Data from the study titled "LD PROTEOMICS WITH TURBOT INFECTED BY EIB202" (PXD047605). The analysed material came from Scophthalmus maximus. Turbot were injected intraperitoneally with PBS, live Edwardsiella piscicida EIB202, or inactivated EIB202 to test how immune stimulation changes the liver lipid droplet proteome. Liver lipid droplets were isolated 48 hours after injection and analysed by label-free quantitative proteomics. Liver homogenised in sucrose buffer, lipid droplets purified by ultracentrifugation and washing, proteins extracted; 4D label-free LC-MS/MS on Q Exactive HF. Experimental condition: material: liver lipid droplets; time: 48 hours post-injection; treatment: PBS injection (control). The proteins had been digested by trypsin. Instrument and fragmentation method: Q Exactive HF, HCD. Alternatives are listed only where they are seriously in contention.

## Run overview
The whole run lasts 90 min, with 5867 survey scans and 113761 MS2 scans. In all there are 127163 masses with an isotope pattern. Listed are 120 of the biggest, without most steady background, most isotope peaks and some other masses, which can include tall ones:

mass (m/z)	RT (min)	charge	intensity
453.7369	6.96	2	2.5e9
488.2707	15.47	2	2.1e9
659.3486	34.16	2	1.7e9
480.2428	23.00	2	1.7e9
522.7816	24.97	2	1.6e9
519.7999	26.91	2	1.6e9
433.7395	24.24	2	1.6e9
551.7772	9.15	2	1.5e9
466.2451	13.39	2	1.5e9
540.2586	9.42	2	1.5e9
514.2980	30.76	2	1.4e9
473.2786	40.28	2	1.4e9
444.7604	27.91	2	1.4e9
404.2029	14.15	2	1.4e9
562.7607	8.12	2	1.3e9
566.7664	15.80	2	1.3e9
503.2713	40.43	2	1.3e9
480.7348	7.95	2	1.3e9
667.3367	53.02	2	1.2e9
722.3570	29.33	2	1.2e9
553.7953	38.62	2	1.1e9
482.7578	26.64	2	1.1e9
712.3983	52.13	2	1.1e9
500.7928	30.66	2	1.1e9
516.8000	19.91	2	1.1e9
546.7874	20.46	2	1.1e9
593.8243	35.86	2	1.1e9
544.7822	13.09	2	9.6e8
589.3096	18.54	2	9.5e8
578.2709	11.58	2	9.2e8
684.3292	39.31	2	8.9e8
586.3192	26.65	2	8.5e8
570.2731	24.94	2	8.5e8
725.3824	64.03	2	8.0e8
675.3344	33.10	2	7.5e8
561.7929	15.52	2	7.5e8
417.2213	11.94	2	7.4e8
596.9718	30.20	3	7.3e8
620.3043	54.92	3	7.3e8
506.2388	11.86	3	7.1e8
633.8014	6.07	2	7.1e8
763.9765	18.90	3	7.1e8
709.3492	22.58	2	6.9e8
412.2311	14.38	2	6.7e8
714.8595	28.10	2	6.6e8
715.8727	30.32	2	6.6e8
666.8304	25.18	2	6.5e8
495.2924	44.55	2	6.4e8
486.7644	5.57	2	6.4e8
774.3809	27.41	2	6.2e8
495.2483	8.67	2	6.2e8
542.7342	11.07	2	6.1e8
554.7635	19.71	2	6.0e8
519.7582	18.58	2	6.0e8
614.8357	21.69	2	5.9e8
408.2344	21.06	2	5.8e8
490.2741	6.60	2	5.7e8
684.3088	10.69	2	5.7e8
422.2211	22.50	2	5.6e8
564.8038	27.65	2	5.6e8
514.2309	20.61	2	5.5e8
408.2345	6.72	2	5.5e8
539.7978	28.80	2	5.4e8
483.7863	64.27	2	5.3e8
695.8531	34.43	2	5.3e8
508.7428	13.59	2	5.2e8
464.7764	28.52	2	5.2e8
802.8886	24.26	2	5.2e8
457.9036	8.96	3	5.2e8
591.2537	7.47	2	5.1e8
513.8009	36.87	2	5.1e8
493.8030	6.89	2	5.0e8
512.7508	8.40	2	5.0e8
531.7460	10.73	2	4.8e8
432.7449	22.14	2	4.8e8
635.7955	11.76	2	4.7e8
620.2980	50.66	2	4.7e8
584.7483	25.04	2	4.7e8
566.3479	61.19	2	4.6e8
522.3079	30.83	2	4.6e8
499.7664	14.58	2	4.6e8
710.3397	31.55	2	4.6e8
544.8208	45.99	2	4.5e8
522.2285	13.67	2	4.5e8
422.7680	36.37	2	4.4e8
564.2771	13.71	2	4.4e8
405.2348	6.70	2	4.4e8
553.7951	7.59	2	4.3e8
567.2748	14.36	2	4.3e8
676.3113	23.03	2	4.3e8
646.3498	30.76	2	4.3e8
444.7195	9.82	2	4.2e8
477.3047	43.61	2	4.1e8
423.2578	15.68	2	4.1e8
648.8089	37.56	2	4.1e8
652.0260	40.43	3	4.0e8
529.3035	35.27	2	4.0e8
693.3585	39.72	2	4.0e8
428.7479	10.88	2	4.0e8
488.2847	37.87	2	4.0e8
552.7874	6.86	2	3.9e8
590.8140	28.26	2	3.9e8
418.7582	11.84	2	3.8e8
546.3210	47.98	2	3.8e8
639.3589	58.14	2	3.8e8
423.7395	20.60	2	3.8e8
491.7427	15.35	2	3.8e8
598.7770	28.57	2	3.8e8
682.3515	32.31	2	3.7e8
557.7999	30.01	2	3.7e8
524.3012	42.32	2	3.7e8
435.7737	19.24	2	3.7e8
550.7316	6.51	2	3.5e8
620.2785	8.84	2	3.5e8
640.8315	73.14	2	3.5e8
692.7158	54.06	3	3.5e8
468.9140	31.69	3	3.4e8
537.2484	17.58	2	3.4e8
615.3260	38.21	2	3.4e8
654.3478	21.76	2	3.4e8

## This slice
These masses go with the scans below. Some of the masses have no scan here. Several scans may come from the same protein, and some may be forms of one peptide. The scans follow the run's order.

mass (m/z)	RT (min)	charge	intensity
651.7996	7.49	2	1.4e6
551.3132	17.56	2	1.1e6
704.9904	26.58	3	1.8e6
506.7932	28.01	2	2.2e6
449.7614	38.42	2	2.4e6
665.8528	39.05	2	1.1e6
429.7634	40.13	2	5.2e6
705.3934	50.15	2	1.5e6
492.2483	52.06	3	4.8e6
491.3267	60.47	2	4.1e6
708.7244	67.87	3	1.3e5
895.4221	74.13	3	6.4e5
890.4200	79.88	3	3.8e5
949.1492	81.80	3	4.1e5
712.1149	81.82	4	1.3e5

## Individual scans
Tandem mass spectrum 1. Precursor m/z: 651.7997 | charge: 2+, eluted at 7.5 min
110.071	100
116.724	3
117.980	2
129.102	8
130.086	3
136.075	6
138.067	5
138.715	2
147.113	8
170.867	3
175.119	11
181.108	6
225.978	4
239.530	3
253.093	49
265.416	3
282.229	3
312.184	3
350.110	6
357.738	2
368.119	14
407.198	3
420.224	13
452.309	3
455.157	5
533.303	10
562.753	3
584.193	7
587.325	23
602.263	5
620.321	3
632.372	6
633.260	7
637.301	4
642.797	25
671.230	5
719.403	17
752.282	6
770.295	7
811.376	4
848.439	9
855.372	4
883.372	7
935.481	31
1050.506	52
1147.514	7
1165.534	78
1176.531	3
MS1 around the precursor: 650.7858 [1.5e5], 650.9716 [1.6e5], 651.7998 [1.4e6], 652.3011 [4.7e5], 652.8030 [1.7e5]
Fragment assignments: imm. H at 110.071 | y11 at 1165.534 | y10 at 1050.506 | b2 at 253.093 | y9 at 935.481 | prec-H2O^2 at 642.797 | y7 at 719.403 | b3 at 368.119 | y4 at 420.224 | y1 at 175.119 | y5 at 533.303 | y8 at 848.439 | b7 at 770.295 | b8 at 883.372 | y11-H2O at 1147.514 | b5 at 584.193 | b7-H2O at 752.282 | b3-H2O at 350.110 | y6 at 632.372 | b6 at 671.230 | b4 at 455.157
What it could be:
1) HDDSESVISASR, probability 99%
Protein: Frizzled 7a (F2P81_021052, A0A2U9C9K9)

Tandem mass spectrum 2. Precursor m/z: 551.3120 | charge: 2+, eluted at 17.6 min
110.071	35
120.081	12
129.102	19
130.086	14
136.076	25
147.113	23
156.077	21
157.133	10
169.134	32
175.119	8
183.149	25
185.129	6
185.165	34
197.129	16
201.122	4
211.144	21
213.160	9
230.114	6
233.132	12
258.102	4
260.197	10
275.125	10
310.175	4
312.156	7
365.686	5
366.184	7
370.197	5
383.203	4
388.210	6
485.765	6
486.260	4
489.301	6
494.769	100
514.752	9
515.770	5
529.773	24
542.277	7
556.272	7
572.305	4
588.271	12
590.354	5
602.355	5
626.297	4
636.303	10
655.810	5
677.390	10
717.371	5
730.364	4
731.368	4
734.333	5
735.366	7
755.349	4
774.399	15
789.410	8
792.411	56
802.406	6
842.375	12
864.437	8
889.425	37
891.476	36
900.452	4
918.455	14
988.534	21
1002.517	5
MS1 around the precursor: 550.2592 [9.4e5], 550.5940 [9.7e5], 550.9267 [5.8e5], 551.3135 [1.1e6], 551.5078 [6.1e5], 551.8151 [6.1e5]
Fragment assignments: y10^2 at 494.769 | y8 at 792.411 | y9 at 891.476 | PV-CO internal at 169.134 | a2 at 183.149 | y1 at 147.113 | b2 at 211.144 | y10 at 988.534 | y1-H2O at 129.102 | PV internal at 197.129 | y8-H2O at 774.399 | y1-NH3 at 130.086 | y2 at 260.197 | y7 at 677.390 | PVD internal at 312.156 | TGA internal at 230.114 | y10-H2O^2 at 485.765 | y5 at 489.301 | y6 at 590.354 | y10-NH3^2 at 486.260
What it could be:
1) IPVDSTGATLK, probability 99%
Protein: Putative ubiquitin domain-containing protein UBFD1 (SMAX5B_008794, A0A2U9CXE4)

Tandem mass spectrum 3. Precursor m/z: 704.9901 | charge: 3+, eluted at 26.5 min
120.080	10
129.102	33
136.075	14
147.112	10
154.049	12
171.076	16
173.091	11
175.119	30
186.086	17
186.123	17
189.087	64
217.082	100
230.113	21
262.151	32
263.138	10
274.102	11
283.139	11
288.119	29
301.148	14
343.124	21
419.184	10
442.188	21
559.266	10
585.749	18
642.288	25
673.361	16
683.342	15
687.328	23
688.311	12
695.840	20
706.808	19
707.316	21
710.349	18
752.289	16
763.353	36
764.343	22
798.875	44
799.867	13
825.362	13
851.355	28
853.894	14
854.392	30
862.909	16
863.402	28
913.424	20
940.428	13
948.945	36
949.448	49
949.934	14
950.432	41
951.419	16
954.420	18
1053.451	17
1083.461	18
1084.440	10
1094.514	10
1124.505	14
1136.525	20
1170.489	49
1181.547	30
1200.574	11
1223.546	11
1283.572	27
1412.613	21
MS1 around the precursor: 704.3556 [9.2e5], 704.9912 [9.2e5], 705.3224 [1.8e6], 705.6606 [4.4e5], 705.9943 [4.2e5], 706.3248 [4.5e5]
Fragment assignments: b2 at 217.082 | a2 at 189.087 | y9 at 1170.489 | y16^2 M+1 at 949.448 | y13^2 at 798.875 | y12^2 at 763.353 | y16^2 at 948.945 | y1 at 175.119 | y14-NH3^2 at 854.392 | b3 at 288.119 | y10 at 1283.572 | y10^2 at 642.288 | y11 at 1412.613 | TQ internal at 230.113 | y11^2 M+1 at 707.316 | y15^2 at 913.424 | y11^2 at 706.808 | y9^2 at 585.749 | y8 at 1083.461 | y5 at 710.349 | y7 at 954.420 | y14^2 at 862.909 | b7-H2O at 683.342 | ATQ internal at 301.148 | y14-H2O^2 at 853.894 | imm. Y at 136.075 | y6 at 825.362 | y16-NH3^2 at 940.428 | AT internal at 173.091 | ATQ-H2O internal at 283.139 | y3 at 419.184
What it could be:
1) SEATQALELSEEDYKEDR, probability 99%
Protein: Putative thioredoxin-like protein 1 (txnl1, A0A2U9CEI5)

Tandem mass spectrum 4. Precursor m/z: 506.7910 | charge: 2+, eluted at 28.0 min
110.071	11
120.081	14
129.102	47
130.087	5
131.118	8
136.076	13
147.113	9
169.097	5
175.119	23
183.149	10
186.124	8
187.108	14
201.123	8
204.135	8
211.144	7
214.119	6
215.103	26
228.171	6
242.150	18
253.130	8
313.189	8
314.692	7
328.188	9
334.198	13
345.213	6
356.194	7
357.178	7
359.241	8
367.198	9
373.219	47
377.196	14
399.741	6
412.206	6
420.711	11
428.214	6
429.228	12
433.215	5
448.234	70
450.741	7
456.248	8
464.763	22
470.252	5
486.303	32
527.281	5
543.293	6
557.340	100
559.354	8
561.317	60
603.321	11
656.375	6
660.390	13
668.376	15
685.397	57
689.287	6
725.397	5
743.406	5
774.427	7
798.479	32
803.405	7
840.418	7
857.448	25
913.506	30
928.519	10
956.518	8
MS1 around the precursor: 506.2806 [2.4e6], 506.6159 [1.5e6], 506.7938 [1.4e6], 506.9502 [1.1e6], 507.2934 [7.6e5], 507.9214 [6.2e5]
Fragment assignments: y5 at 557.340 | y6 at 685.397 | y3 at 373.219 | y4 at 486.303 | y7 at 798.479 | y8 at 913.506 | b2 at 215.103 | y1 at 175.119 | LQ internal at 242.150 | y6-NH3 at 668.376 | a2 at 187.108 | y6-H2O^2 at 334.198 | LP-CO internal at 183.149 | b3 at 328.188 | b4 at 456.248 | LQA internal at 313.189 | y3-NH3 at 356.194 | LP internal at 211.144 | DLQ internal at 357.178 | DLQA internal at 428.214 | y7^2 at 399.741 | b5 at 527.281
What it could be:
1) VDLQALPTR, probability 99%
Protein: Protein dpy-30 homolog (SMAX5B_021577, A0A2U9BN50)

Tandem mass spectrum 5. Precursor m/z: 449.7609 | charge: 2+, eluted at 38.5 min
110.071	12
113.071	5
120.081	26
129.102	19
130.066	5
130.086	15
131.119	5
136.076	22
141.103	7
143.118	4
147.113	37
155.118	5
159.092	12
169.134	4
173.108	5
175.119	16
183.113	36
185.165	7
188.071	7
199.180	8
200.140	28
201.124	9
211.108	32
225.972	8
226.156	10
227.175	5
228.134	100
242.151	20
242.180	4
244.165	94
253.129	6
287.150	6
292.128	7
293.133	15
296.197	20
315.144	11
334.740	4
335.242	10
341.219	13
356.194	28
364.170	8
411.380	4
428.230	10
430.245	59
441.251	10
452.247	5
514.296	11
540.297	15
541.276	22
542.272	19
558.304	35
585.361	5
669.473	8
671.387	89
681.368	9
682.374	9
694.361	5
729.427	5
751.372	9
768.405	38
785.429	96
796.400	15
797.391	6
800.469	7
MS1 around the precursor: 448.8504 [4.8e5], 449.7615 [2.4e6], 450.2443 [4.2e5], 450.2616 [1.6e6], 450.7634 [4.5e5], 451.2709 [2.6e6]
Fragment assignments: b2 at 228.134 | y6 at 785.429 | y2 at 244.165 | y5 at 671.387 | y3 at 430.245 | y6-NH3 at 768.405 | y1 at 147.113 | y4 at 558.304 | b2-NH3 at 211.108 | NIQ internal at 356.194 | a2 at 200.140 | y4-NH3 at 541.276 | IQ internal at 242.151 | y1-H2O at 129.102 | NIQW internal at 542.272 | y4-H2O at 540.297 | y1-NH3 at 130.086 | b3 at 341.219 | imm. W at 159.092 | QW internal at 315.144 | y2-H2O at 226.156 | IQW internal at 428.230 | prec-NH3^2 at 441.251 | QW-CO internal at 287.150 | b4-NH3 at 452.247
What it could be:
1) LNIQWPK, probability 99%
Protein: Frizzled 7a (F2P81_021052, A0A2U9C9K9)

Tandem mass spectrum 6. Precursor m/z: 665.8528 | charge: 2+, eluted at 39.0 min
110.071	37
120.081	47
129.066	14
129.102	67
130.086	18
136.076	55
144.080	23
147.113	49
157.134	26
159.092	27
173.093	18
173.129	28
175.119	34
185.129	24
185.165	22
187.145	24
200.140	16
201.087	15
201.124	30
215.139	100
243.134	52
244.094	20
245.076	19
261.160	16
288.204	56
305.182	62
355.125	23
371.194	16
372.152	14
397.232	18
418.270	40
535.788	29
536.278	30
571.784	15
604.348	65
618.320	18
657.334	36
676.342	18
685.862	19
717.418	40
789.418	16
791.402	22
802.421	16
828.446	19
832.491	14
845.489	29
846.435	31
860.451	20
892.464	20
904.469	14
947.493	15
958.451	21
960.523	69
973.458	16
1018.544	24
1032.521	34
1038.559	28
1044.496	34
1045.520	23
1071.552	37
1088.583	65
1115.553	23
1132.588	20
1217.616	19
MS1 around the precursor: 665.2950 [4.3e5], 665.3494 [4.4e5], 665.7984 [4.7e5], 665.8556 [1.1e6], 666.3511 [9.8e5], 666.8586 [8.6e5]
Fragment assignments: a2 at 215.139 | y8 at 960.523 | y1-H2O at 129.102 | y5 at 604.348 | y9 at 1088.583 | y3 at 305.182 | b2 at 243.134 | y1 at 147.113 | y4 at 418.270 | y6 at 717.418 | y9-NH3 at 1071.552 | prec-NH3^2 at 657.334 | y9-NH3^2 at 536.278 | y7 at 845.489 | y9-H2O^2 at 535.788 | imm. W at 159.092 | QD internal at 244.094 | y7-NH3 at 828.446 | y10 at 1217.616 | y1-NH3 at 130.086 | b3 at 371.194 | QDQ internal at 372.152
What it could be:
1) LEQDQLWLGTK, probability 99%
Protein: Putative ubiquitin domain-containing protein UBFD1 (SMAX5B_008794, A0A2U9CXE4)

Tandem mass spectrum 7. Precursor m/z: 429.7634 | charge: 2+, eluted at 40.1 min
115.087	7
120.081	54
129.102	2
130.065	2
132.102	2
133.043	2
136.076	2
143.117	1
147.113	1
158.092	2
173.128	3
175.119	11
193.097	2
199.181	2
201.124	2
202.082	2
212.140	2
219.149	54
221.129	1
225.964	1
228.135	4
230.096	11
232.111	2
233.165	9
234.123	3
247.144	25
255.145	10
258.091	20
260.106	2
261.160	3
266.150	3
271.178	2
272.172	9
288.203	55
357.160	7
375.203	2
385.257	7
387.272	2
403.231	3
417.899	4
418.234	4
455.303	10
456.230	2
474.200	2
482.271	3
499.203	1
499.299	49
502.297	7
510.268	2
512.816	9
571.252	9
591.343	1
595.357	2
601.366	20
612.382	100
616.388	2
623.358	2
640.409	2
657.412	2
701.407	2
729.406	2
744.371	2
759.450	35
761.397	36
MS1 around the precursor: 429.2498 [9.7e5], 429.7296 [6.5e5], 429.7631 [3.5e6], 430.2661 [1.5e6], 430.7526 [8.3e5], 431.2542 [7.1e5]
Fragment assignments: y5 at 612.382 | imm. F at 120.081 | a2 at 219.149 | y4 at 499.299 | y6 at 759.450 | b2 at 247.144 | y1 at 175.119 | y2-NH3 at 255.145 | y2 at 272.172 | FI-CO internal at 233.165 | y3 at 385.257 | IN internal at 228.135 | y4-NH3 at 482.271 | FI internal at 261.160 | y5-NH3 at 595.357 | y1-NH3 at 158.092 | FIN internal at 375.203
What it could be:
1) VFINLPR, probability 95%
Protein: Putative thioredoxin-like protein 1 (txnl1, A0A2U9CEI5)

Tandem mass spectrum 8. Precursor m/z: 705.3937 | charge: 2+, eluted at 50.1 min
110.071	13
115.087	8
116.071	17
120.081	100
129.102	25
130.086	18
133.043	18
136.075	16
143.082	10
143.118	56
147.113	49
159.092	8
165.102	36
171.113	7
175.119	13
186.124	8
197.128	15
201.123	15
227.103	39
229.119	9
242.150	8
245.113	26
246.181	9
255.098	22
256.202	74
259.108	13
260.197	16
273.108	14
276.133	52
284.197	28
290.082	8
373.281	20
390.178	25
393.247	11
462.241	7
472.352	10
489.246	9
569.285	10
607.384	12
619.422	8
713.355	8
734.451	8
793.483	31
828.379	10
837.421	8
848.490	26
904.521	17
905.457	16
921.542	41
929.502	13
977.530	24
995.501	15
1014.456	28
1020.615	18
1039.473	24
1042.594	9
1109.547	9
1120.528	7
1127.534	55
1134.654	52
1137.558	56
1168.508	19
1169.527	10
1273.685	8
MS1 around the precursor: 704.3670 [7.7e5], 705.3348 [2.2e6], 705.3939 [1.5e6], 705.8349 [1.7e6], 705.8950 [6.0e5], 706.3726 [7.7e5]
Fragment assignments: imm. F at 120.081 | b2 at 276.133 | y10 at 1134.654 | y1 at 147.113 | y8 at 921.542 | y7 at 793.483 | y1-H2O at 129.102 | b3 at 390.178 | y1-NH3 at 130.086 | y9 at 1020.615 | y8-NH3 at 904.521 | b2-NH3 at 259.108 | y5 at 607.384 | y3 at 393.247 | y2 at 246.181 | b4 at 489.246
What it could be:
1) FQNVQSVTLFVK, probability 99%
Protein: Putative thioredoxin-like protein 1 (txnl1, A0A2U9CEI5)

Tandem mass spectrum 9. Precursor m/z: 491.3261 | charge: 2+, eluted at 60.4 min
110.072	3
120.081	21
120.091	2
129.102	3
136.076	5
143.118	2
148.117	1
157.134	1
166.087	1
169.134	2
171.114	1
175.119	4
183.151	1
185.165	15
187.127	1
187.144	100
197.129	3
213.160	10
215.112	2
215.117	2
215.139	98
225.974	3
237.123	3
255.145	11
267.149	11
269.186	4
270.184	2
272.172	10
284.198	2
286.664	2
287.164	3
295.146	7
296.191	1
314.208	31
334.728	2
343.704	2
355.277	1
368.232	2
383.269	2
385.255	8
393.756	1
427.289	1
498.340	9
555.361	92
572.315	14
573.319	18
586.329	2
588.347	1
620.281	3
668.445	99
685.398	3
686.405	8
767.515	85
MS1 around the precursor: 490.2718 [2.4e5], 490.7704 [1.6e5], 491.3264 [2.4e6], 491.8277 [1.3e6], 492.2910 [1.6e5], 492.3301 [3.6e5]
Fragment assignments: a2 at 187.144 | y6 at 668.445 | b2 at 215.139 | y5 at 555.361 | y7 at 767.515 | b3 at 314.208 | LV-CO internal at 185.165 | y2-NH3 at 255.145 | LV internal at 213.160 | y2 at 272.172 | y4 at 498.340 | y3 at 385.255 | y1 at 175.119 | b2-H2O at 197.129 | LG-CO internal at 143.118 | LGL internal at 284.198 | y6^2 at 334.728 | LVLG internal at 383.269 | y3-NH3 at 368.232 | VLG internal at 270.184 | b4 at 427.289 | LG internal at 171.114
What it could be:
1) TLVLGLLPR, probability 99%
Protein: Platelet-activating factor acetylhydrolase IB subunit alpha1 (pafah1b3, A0A2U9AXC7)

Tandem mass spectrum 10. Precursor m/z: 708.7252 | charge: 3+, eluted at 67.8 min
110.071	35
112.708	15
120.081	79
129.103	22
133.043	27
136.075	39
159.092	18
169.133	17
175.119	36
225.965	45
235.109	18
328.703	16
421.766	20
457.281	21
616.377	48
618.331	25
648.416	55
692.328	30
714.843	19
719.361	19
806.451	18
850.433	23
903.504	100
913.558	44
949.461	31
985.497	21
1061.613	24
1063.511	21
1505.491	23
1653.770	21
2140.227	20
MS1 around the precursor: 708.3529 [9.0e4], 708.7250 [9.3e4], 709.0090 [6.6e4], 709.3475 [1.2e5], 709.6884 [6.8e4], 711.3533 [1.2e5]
Fragment assignments: y8 at 903.504 | imm. F at 120.081 | b6 at 648.416 | b9 at 913.558 | y1 at 175.119 | imm. C(cam) at 133.043 | b9^2 at 457.281 | b8^2 at 421.766 | y7 at 806.451
What it could be:
1) ALRPPLPPAFC(+57.02)PAFSNIVR picked at isotope +1, probability 90%
Protein: E3 ubiquitin-protein ligase (ubr1, A0A2U9CJ72)

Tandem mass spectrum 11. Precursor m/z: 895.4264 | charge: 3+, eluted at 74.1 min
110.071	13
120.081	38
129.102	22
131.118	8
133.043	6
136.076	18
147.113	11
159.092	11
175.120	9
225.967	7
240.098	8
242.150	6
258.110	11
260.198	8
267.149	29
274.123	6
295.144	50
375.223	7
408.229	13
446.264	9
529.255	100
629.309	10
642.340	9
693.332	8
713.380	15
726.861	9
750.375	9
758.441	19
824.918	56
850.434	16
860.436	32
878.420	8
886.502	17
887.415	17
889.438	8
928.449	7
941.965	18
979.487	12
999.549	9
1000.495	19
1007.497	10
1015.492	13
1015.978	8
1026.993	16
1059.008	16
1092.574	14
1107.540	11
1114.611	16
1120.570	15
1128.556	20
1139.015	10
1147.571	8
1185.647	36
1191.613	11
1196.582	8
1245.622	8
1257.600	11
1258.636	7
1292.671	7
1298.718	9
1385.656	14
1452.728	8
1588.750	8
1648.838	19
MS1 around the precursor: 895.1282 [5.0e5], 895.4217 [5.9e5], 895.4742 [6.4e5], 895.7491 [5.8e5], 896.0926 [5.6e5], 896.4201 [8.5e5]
Fragment assignments: y4 at 529.255 | y14^2 at 824.918 | b2 at 295.144 | imm. F at 120.081 | y15^2 at 860.436 | a2 at 267.149 | y14 at 1648.838 | imm. Y at 136.076 | y16^2 at 941.965 | y18^2 at 1059.008 | y7 at 850.434 | y6 at 713.380 | y9 at 1092.574 | y17^2 at 1015.492 | b3 at 408.229 | imm. H at 110.071 | y8 at 979.487 | y10 at 1191.613 | y19^2 at 1139.015 | y1 at 175.120 | y5 at 642.340 | y12^2 at 726.861 | y12 at 1452.728 | y11 at 1292.671 | LC(+57.02) internal at 274.123 | imm. C(cam) at 133.043
What it could be:
1) FFLC(+57.02)SM(+15.99)YAPVC(+57.02)TVLEHAIPPC(+57.02)R, probability 90%
Protein: Frizzled 7a (F2P81_021052, A0A2U9C9K9)
Probably co-isolated: KLEAESNDLQEQIADLQAQIADLK [z=3] - y1 at 147.113 | y2 at 260.198 | y3 at 375.223 | y4 at 446.264 | y7 at 758.441 | y8 at 886.502 | b8 at 887.415 | b9 at 1000.495 | y10 at 1114.611 | b10 at 1128.556 | y11 at 1185.647 | b11 at 1257.600 | b12 at 1385.656

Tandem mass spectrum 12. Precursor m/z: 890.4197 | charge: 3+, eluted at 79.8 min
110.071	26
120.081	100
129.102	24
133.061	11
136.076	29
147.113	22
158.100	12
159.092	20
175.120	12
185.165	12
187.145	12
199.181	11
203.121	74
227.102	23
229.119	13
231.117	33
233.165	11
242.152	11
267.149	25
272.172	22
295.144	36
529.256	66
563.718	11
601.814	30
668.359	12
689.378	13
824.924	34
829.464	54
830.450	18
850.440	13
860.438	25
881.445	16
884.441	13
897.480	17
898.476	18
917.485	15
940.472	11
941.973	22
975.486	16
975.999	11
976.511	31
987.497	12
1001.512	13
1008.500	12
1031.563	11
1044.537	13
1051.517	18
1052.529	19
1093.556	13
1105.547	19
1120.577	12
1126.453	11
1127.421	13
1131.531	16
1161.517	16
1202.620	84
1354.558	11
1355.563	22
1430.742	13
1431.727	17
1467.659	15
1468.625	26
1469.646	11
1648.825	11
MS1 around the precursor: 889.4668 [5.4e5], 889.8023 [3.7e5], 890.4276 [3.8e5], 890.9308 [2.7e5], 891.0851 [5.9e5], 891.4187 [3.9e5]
Fragment assignments: imm. F at 120.081 | y4 at 529.256 | b2 at 295.144 | y14^2 at 824.924 | imm. Y at 136.076 | imm. H at 110.071 | a2 at 267.149 | y15^2 at 860.438 | y16^2 at 941.973 | y7 at 850.440 | y1 at 175.120 | y14 at 1648.825
What it could be:
1) FFLC(+57.02)SMYAPVC(+57.02)TVLEHAIPPC(+57.02)R picked at isotope +1, probability 90%
Protein: Frizzled 7a (F2P81_021052, A0A2U9C9K9)

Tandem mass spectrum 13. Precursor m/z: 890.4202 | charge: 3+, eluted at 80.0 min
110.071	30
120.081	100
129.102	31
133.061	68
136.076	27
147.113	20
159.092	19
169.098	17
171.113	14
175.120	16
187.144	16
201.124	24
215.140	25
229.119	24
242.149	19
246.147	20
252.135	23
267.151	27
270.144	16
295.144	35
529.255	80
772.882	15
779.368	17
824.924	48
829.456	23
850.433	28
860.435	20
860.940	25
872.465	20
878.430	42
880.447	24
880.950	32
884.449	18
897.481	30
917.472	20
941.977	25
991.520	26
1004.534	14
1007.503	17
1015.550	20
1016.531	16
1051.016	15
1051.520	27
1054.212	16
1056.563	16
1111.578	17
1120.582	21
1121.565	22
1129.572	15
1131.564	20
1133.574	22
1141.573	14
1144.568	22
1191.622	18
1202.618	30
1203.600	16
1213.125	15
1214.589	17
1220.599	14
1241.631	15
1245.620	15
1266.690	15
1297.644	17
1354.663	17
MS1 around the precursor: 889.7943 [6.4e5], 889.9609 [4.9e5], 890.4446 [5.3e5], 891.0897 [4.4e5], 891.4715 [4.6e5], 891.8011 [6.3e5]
Fragment assignments: imm. F at 120.081 | y4 at 529.255 | y14^2 at 824.924 | b2 at 295.144 | imm. H at 110.071 | y7 at 850.433 | y18^2 M+1 at 1051.520 | a2 at 267.151 | imm. Y at 136.076 | y15^2 M+1 at 860.940 | y16^2 at 941.977 | y15^2 at 860.435 | y10 at 1191.622 | y17^2 at 1007.503 | y1 at 175.120 | y18^2 at 1051.016
What it could be:
1) FFLC(+57.02)SMYAPVC(+57.02)TVLEHAIPPC(+57.02)R picked at isotope +1, probability 90%
Protein: Frizzled 7a (F2P81_021052, A0A2U9C9K9)

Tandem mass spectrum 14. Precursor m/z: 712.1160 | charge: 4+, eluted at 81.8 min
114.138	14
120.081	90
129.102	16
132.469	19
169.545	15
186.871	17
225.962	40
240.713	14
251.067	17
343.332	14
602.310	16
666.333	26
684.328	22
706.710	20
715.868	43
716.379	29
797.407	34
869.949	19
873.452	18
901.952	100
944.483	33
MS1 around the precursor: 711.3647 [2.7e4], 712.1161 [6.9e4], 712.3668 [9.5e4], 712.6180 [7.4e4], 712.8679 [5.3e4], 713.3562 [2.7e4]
Fragment assignments: y15^2 at 901.952 | imm. F at 120.081 | y11^2 at 715.868 | b7 at 797.407 | b8 at 944.483 | y10^2 at 666.333 | b6 at 684.328 | b16-NH3^2 at 869.949 | y14^2 at 873.452 | y9^2 at 602.310
What it could be:
1) DKEPDVLFVGDSLVQLM(+15.99)HQFGIWR, probability 90%
Protein: Platelet-activating factor acetylhydrolase IB subunit alpha1 (pafah1b3, A0A2U9AXC7)

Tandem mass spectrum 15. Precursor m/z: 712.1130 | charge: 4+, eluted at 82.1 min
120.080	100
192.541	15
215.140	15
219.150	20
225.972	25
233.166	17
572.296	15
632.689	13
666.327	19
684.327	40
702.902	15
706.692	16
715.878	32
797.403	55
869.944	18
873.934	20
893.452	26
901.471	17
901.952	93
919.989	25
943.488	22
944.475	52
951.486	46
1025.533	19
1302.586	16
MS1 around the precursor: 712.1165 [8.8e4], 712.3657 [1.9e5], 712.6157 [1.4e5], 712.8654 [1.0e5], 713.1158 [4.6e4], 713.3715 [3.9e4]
The same precursor as scan 14 and at about the same time. Recurring here: that scan's b6, b7, b8, y10^2, y11^2 and y15^2.
Fragment assignments: imm. F at 120.080 | y15^2 at 901.952 | b7 at 797.403 | b8 at 944.475 | y16^2 at 951.486 | b6 at 684.327 | y11^2 at 715.878 | y15-NH3^2 at 893.452 | y7 at 943.488 | b9-H2O at 1025.533 | y10^2 at 666.327 | b16-NH3^2 at 869.944
What it could be:
1) DKEPDVLFVGDSLVQLM(+15.99)HQFGIWR, probability 90%
Protein: Platelet-activating factor acetylhydrolase IB subunit alpha1 (pafah1b3, A0A2U9AXC7)

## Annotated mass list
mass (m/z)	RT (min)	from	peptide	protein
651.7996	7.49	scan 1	HDDSESVISASR	Frizzled 7a (A0A2U9C9K9)
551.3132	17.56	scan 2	IPVDSTGATLK	Putative ubiquitin domain-containing protein UBFD1 (A0A2U9CXE4)
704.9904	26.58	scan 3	SEATQALELSEEDYKEDR	txnl1
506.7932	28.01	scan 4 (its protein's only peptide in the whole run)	VDLQALPTR	Protein dpy-30 homolog (A0A2U9BN50) (rests on one peptide)
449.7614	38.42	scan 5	LNIQWPK	Frizzled 7a (A0A2U9C9K9)
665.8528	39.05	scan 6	LEQDQLWLGTK	Putative ubiquitin domain-containing protein UBFD1 (A0A2U9CXE4)
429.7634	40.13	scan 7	VFINLPR	txnl1
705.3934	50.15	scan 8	FQNVQSVTLFVK	txnl1
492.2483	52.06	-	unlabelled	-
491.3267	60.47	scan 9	TLVLGLLPR	pafah1b3
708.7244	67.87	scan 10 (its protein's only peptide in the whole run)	ALRPPLPPAFC(+57.02)PAFSNIVR picked at isotope +1	ubr1 (rests on one peptide)
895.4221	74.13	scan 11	FFLC(+57.02)SM(+15.99)YAPVC(+57.02)TVLEHAIPPC(+57.02)R	Frizzled 7a (A0A2U9C9K9)
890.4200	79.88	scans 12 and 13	FFLC(+57.02)SMYAPVC(+57.02)TVLEHAIPPC(+57.02)R picked at isotope +1	Frizzled 7a (A0A2U9C9K9)
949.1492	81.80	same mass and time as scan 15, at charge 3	DKEPDVLFVGDSLVQLM(+15.99)HQFGIWR	pafah1b3
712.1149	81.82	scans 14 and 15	DKEPDVLFVGDSLVQLM(+15.99)HQFGIWR	pafah1b3

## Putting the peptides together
- Scans 1, 5, 11, 12 and 13: 3 peptides of Frizzled 7a (F2P81_021052, A0A2U9C9K9). These scans cover residues 31-42, 97-118 and 135-141 of its 194 residues.
- Scans 2 and 6: 2 peptides of Putative ubiquitin domain-containing protein UBFD1 (SMAX5B_008794, A0A2U9CXE4). These scans cover residues 78-88 and 212-222 of its 286 residues.
- Scans 3, 7 and 8: 3 peptides of Putative thioredoxin-like protein 1 (txnl1, A0A2U9CEI5). These scans cover residues 196-202, 212-229 and 238-249 of its 289 residues.
- Scans 9, 14 and 15: 2 peptides of Platelet-activating factor acetylhydrolase IB subunit alpha1 (pafah1b3, A0A2U9AXC7). These scans cover residues 37-60 and 134-142 of its 223 residues.